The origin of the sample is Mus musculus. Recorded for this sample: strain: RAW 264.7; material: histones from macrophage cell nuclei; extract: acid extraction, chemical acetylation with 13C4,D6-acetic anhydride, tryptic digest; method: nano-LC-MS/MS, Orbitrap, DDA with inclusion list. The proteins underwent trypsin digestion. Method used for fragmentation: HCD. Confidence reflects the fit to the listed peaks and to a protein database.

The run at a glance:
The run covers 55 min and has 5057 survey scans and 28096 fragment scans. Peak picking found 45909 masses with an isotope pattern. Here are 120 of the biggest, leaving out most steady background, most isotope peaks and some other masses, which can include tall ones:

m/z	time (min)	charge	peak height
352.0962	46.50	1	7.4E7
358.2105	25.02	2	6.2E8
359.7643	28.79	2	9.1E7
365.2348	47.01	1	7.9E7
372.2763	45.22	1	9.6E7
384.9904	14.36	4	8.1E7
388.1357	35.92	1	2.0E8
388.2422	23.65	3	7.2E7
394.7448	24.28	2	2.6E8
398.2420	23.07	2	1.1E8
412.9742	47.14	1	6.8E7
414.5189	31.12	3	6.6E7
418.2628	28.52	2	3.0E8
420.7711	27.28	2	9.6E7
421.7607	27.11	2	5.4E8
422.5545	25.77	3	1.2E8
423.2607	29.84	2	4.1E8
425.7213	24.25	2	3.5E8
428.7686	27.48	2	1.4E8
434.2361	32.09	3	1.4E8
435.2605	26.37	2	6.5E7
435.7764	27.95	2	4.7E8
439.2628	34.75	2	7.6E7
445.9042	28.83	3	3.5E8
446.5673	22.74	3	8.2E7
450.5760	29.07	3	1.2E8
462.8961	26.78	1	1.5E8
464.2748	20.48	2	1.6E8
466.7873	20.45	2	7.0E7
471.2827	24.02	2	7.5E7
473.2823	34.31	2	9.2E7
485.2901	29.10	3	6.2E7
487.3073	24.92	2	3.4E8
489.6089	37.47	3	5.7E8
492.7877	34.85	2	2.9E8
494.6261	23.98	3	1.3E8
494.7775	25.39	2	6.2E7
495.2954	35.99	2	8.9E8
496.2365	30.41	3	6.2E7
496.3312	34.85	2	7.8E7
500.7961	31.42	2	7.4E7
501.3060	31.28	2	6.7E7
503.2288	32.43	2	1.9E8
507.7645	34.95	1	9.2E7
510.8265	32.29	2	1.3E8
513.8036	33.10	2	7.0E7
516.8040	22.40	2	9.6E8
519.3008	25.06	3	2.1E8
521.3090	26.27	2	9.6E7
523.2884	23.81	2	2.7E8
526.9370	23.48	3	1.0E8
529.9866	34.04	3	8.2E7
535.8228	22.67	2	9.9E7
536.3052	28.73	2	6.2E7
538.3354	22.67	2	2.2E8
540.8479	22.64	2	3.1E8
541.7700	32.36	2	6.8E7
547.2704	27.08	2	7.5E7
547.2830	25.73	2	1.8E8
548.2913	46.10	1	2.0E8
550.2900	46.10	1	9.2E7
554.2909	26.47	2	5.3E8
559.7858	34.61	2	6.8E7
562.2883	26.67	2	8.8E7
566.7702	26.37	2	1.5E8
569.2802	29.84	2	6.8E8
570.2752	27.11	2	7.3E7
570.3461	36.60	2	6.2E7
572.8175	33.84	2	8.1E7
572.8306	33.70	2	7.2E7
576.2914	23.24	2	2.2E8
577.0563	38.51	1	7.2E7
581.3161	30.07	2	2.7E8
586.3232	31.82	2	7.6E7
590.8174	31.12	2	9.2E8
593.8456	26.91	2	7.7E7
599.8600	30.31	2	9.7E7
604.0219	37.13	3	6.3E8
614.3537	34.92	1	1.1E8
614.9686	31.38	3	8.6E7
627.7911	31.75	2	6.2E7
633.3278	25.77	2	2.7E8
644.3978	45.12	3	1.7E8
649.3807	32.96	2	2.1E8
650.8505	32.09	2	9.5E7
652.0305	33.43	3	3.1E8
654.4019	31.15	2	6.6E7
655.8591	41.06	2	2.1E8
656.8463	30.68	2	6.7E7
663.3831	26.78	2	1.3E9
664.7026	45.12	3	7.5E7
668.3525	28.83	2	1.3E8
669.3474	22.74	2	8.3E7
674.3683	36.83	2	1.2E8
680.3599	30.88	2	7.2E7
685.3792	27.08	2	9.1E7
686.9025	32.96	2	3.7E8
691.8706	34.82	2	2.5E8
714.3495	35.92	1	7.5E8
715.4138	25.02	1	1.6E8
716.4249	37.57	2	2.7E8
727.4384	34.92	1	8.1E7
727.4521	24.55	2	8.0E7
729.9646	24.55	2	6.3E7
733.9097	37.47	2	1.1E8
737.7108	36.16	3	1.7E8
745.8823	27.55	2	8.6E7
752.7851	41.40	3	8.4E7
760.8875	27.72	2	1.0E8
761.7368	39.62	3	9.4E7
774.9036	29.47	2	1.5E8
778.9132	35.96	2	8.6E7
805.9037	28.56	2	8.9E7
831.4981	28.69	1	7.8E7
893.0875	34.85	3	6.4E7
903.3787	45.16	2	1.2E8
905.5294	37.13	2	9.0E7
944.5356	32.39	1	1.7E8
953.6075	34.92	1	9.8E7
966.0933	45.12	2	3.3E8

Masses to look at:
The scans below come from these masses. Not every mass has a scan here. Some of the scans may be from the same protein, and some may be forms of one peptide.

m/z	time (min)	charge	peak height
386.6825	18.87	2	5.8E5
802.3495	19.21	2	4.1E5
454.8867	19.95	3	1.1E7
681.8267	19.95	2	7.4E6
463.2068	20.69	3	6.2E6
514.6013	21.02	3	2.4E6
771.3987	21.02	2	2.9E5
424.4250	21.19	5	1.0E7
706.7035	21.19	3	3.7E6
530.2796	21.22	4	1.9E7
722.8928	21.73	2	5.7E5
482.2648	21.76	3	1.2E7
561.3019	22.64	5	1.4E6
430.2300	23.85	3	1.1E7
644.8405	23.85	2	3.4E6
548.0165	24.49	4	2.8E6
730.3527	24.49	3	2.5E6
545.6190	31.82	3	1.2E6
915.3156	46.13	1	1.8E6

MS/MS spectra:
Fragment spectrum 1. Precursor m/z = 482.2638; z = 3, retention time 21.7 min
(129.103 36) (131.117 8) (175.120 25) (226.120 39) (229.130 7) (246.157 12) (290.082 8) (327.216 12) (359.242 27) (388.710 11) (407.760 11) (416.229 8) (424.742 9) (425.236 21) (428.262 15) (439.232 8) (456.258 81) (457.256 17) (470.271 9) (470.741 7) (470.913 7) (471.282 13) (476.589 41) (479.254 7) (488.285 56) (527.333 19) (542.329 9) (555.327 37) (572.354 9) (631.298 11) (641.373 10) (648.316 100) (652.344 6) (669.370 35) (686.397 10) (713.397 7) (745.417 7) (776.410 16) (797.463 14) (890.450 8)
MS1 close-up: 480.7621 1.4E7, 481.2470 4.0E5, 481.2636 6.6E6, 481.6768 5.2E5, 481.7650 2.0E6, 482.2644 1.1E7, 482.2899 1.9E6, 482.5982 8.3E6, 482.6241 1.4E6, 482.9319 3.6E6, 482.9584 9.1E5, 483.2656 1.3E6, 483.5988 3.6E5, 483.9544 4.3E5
Peak labels: 175.120 -> y1, 246.157 -> y2, 359.242 -> y3, 488.285 -> y4, 648.316 -> y5, 776.410 -> y6, 388.710 -> y6++, 890.450 -> y7, 327.216 -> b3, 456.258 -> b4, 555.327 -> b5, 669.370 -> b6, 797.463 -> b7, 479.254 -> b8++, 229.130 -> y2-NH3, 470.271 -> y4-H2O, 439.232 -> b4-NH3, 652.344 -> b6-NH3, 470.741 -> b8-NH3++, 428.262 -> a4, 527.333 -> a5, 641.373 -> a6, 476.589 -> prec-NH3+++, 290.082 -> internal C(cam)E
Match: RGLEVNKC(cam)EIAR, probability 0.99

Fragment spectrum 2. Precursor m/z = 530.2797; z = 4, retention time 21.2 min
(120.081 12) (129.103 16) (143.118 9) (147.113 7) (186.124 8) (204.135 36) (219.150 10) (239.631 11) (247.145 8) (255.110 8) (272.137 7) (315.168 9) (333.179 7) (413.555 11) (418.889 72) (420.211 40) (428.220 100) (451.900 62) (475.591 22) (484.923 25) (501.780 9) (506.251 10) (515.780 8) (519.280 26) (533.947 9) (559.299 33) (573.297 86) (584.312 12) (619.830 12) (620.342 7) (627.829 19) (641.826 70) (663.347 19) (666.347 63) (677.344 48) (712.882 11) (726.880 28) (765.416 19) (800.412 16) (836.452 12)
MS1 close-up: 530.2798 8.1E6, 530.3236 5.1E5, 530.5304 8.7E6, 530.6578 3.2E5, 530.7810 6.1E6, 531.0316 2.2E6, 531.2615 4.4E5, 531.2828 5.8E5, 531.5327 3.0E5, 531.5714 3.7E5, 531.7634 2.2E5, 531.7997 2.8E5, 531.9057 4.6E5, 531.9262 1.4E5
Peak labels: 147.113 -> y1, 204.135 -> y2, 333.179 -> y3, 420.211 -> y4, 519.280 -> y5, 666.347 -> y6, 765.416 -> y7, 836.452 -> y8, 272.137 -> b2, 506.251 -> b4, 573.297 -> b10++, 641.826 -> b11++, 428.220 -> b11+++, 677.344 -> b12++, 451.900 -> b12+++, 726.880 -> b13++, 484.923 -> b13+++, 800.412 -> b14++, 533.947 -> b14+++, 129.103 -> y1-H2O, 186.124 -> y2-H2O, 315.168 -> y3-H2O, 255.110 -> b2-NH3, 219.150 -> internal VF-CO, 247.145 -> internal VF, 120.081 -> imm(F)
Match: DRPHEGTRPVHAVFVSEGK, probability 0.99

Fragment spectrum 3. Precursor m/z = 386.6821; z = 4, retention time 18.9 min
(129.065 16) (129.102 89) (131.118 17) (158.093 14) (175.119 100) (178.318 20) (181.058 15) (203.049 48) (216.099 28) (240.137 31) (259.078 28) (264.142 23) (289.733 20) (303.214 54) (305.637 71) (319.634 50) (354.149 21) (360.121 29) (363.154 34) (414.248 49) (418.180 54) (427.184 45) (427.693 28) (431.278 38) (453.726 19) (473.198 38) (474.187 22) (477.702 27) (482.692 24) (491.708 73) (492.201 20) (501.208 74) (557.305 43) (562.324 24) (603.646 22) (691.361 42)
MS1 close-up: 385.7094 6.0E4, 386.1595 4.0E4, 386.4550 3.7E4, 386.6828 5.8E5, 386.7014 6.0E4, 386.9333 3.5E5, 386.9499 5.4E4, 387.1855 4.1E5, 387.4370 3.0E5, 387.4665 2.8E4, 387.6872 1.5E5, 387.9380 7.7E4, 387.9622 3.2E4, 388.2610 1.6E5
Peak labels: 175.119 -> y1, 303.214 -> y2, 431.278 -> y3, 562.324 -> y4, 691.361 -> y5, 453.726 -> y7++, 259.078 -> b2, 501.208 -> b4, 319.634 -> b5++, 363.154 -> b6++, 427.184 -> b7++, 491.708 -> b8++, 158.093 -> y1-NH3, 414.248 -> y3-NH3, 354.149 -> b6-H2O++, 418.180 -> b7-H2O++, 482.692 -> b8-H2O++, 360.121 -> a3, 216.099 -> internal SQ
Match: M(ox)E(-h2o)ELHSQEMQKR, probability 0.75 or M(ox)EE(-h2o)LHSQEMQKR, probability 0.10

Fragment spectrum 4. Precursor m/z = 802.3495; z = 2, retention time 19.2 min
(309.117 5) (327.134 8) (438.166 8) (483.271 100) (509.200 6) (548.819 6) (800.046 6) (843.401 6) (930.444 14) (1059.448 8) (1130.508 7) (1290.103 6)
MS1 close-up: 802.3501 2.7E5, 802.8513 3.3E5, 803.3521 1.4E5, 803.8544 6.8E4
Peak labels: 483.271 -> y5, 843.401 -> y9, 930.444 -> y10, 1130.508 -> y12, 327.134 -> b4-H2O
Match: EAGSEAESSSADPGPGR, probability 0.90

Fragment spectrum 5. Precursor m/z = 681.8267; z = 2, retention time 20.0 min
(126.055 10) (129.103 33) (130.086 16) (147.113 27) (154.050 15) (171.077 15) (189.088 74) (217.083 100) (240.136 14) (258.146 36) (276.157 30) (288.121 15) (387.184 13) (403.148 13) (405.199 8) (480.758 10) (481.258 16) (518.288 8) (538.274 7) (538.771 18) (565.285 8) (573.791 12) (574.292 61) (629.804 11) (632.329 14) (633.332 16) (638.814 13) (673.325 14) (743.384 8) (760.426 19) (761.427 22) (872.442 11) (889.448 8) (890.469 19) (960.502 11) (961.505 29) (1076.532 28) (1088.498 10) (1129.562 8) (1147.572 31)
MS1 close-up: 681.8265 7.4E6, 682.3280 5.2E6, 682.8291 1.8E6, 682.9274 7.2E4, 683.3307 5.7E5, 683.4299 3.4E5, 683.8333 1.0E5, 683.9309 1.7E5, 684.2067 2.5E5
Peak labels: 147.113 -> y1, 276.157 -> y2, 405.199 -> y3, 518.288 -> y4, 632.329 -> y5, 760.426 -> y6, 960.502 -> y8, 480.758 -> y8++, 538.274 -> y9++, 573.791 -> y10++, 217.083 -> b2, 288.121 -> b3, 403.148 -> b4, 129.103 -> y1-H2O, 130.086 -> y1-NH3, 258.146 -> y2-H2O, 387.184 -> y3-H2O, 872.442 -> y7-NH3, 1129.562 -> y10-NH3, 565.285 -> y10-NH3++, 629.804 -> y11-NH3++, 189.088 -> a2, 673.325 -> prec-NH3++
Match: SEADAEKNLEEK, probability 0.99

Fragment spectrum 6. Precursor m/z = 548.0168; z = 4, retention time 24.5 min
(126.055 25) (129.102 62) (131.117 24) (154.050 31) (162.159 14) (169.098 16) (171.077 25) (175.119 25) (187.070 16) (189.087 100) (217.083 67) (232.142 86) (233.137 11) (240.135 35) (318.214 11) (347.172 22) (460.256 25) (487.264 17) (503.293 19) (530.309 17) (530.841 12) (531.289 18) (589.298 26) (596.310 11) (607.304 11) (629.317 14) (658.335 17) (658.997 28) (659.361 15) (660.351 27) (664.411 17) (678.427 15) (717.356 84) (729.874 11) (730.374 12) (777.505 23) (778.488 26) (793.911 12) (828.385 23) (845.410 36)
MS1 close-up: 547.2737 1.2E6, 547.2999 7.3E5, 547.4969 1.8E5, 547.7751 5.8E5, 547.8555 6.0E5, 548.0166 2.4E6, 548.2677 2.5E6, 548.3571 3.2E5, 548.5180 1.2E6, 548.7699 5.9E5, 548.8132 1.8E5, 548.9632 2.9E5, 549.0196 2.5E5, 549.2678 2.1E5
Peak labels: 175.119 -> y1, 232.142 -> y2, 347.172 -> y3, 460.256 -> y4, 589.298 -> y5, 717.356 -> y7, 845.410 -> y8, 487.264 -> y9++, 729.874 -> y13++, 793.911 -> y14++, 596.310 -> y16+++, 658.335 -> y18+++, 217.083 -> b2, 828.385 -> y8-NH3, 607.304 -> y11-H2O++, 189.087 -> a2, 730.374 -> y13++ M+1
Match: SEADAEKNLEEKQGAEIDGR, probability 0.99

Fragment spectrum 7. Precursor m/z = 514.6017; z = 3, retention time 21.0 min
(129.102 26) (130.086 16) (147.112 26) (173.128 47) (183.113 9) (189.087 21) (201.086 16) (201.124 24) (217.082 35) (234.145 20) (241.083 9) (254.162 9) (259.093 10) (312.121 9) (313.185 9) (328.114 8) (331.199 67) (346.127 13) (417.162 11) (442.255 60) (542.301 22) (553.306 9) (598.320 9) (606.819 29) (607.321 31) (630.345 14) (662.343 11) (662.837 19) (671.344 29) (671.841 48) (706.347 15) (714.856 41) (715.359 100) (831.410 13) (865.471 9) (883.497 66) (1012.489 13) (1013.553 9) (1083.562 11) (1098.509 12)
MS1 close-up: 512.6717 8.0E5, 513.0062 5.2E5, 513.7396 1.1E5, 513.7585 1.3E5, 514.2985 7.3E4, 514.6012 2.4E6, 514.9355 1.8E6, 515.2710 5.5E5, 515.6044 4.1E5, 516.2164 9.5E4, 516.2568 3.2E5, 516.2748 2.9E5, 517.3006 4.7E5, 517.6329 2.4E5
Peak labels: 147.112 -> y1, 234.145 -> y2, 331.199 -> y3, 630.345 -> y6, 883.497 -> y8, 442.255 -> y8++, 1083.562 -> y10, 542.301 -> y10++, 606.819 -> y11++, 671.344 -> y12++, 714.856 -> y13++, 201.124 -> b2, 129.102 -> y1-H2O, 130.086 -> y1-NH3, 313.185 -> y3-H2O, 662.343 -> y12-H2O++, 706.347 -> y13-NH3++, 183.113 -> b2-H2O, 173.128 -> a2, 189.087 -> internal SE-CO, 201.086 -> internal EA, 217.082 -> internal SE, 241.083 -> internal EE-H2O, 254.162 -> internal PR, 259.093 -> internal EE, 328.114 -> internal SEE-H2O, 346.127 -> internal SEE, 417.162 -> internal SEEA, 607.321 -> y11++ M+1, 671.841 -> y12++ M+1
Match: LSEEAEPRPTTPSK, probability 0.99

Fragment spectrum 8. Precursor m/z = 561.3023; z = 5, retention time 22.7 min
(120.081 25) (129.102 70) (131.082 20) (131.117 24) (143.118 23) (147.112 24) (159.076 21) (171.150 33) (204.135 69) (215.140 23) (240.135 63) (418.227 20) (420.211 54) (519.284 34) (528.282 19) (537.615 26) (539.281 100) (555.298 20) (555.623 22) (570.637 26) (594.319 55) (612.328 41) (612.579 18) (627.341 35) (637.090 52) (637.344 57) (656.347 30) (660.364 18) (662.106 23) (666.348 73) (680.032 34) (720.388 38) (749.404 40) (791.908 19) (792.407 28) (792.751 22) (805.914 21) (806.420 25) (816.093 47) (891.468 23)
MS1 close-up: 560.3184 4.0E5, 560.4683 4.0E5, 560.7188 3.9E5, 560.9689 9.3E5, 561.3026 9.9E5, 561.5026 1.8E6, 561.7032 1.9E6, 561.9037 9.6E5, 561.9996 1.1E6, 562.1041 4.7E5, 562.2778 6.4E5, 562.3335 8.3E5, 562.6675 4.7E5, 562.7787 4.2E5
Compared with scan 2, the neutral mass is about 684.39 Da heavier. Recurring here: that scan's y1, y2, y4, y5 and y6. Moved by the same mass, divided by the ion's charge: that scan's b11+++ to 656.347 (b18+++ here), b12+++ to 680.032 (b19+++ here).
Peak labels: 147.112 -> y1, 204.135 -> y2, 420.211 -> y4, 519.284 -> y5, 666.348 -> y6, 749.404 -> y20+++, 792.407 -> y21+++, 816.093 -> y22+++, 159.076 -> b2, 656.347 -> b18+++, 680.032 -> b19+++, 129.102 -> y1-H2O, 528.282 -> y10-NH3++, 240.135 -> b3-H2O, 539.281 -> b6-H2O, 131.082 -> a2, 120.081 -> imm(F)
Match: GTVVAEKDRPHEGTRPVHAVFVSEGK, probability 0.90

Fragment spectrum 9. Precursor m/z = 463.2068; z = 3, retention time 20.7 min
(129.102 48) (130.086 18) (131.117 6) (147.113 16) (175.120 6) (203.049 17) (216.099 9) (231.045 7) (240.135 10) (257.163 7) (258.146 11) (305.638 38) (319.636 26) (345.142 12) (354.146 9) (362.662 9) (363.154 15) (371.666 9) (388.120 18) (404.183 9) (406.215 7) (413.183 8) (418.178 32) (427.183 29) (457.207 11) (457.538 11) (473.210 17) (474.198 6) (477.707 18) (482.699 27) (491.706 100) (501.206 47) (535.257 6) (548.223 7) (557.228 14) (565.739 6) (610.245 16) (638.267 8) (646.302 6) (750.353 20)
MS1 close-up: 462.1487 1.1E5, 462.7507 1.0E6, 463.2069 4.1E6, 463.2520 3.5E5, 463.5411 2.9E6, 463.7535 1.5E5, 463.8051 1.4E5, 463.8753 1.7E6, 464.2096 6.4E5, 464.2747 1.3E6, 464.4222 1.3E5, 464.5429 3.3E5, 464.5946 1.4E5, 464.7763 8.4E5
Peak labels: 147.113 -> y1, 406.215 -> y3, 535.257 -> y4, 750.353 -> y6, 388.120 -> b3, 501.206 -> b4, 638.267 -> b5, 319.636 -> b5++, 363.154 -> b6++, 427.183 -> b7++, 491.706 -> b8++, 557.228 -> b9++, 129.102 -> y1-H2O, 130.086 -> y1-NH3, 257.163 -> y2-H2O, 258.146 -> y2-NH3, 354.146 -> b6-H2O++, 418.178 -> b7-H2O++, 482.699 -> b8-H2O++, 548.223 -> b9-H2O++, 473.210 -> a4, 457.207 -> prec-H2O+++, 457.538 -> prec-NH3+++, 216.099 -> internal SQ, 345.142 -> internal SQE
Match: M(ox)E(-h2o)ELHSQEMQK, probability 0.45 or M(ox)EE(-h2o)LHSQEMQK, probability 0.45

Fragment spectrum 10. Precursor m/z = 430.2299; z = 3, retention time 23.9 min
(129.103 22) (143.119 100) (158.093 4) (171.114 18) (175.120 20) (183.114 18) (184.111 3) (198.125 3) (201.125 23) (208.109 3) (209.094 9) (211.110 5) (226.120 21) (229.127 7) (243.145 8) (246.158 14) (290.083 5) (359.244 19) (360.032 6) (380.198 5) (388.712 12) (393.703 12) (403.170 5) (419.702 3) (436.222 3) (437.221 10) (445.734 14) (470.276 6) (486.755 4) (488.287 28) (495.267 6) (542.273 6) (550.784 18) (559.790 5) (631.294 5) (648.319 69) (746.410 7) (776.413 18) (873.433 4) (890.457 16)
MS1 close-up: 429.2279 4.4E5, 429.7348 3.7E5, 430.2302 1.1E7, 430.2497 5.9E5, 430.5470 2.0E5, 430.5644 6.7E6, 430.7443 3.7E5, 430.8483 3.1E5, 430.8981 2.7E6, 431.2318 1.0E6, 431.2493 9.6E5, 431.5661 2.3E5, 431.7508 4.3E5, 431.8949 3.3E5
Against scan 1, this peptide measures about 156.10 Da lighter. Recurring here: scan 1's y1, y2, y3, y4, y5, y6, y6++ and y7. Shifted by that mass: that scan's b3 to 171.114 (b2 here).
Peak labels: 175.120 -> y1, 246.158 -> y2, 359.244 -> y3, 488.287 -> y4, 648.319 -> y5, 776.413 -> y6, 388.712 -> y6++, 890.457 -> y7, 445.734 -> y7++, 495.267 -> y8++, 559.790 -> y9++, 171.114 -> b2, 158.093 -> y1-NH3, 470.276 -> y4-H2O, 631.294 -> y5-NH3, 380.198 -> y6-NH3++, 873.433 -> y7-NH3, 437.221 -> y7-NH3++, 486.755 -> y8-NH3++, 550.784 -> y9-H2O++, 143.119 -> a2, 243.145 -> internal NK, 290.083 -> internal C(cam)E, 403.170 -> internal C(cam)EI
Match: GLEVNKC(cam)EIAR, probability 0.99

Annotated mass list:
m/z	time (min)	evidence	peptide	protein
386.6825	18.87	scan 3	M(ox)E(-h2o)ELHSQEMQKR (site uncertain)	Sfpq
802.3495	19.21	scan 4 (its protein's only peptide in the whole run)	EAGSEAESSSADPGPGR	Rrp1 (rests on one peptide)
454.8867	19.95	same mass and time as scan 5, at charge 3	SEADAEKNLEEK	Ncl
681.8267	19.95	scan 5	SEADAEKNLEEK	Ncl
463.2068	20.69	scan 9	M(ox)E(-h2o)ELHSQEMQK (site uncertain)	Sfpq
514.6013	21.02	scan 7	LSEEAEPRPTTPSK	Stk10
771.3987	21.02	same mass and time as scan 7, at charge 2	LSEEAEPRPTTPSK	Stk10
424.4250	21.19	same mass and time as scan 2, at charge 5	DRPHEGTRPVHAVFVSEGK	Coro1a
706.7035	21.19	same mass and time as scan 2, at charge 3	DRPHEGTRPVHAVFVSEGK	Coro1a
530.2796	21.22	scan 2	DRPHEGTRPVHAVFVSEGK	Coro1a
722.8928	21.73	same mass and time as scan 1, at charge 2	RGLEVNKC(cam)EIAR	Coro1a
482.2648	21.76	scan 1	RGLEVNKC(cam)EIAR	Coro1a
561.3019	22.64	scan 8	GTVVAEKDRPHEGTRPVHAVFVSEGK	Coro1a
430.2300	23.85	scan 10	GLEVNKC(cam)EIAR	Coro1a
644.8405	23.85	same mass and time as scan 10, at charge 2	GLEVNKC(cam)EIAR	Coro1a
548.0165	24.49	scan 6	SEADAEKNLEEKQGAEIDGR	Ncl
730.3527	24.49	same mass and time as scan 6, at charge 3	SEADAEKNLEEKQGAEIDGR	Ncl
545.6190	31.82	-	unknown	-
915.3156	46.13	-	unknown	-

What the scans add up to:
- Scans 1, 2, 8 and 10: 4 peptides of Coronin-1A (Coro1a, O89053). These scans cover residues 208-233 and 325-336 of its 461 residues.
- Scans 3 and 9: 2 peptides of Splicing factor, proline- and glutamine-rich (Sfpq, Q8VIJ6). These scans cover residues 541-552 of its 699 residues.
- Scans 5 and 6: 2 peptides of Nucleolin (Ncl, P09405). These scans cover residues 440-459 of its 707 residues.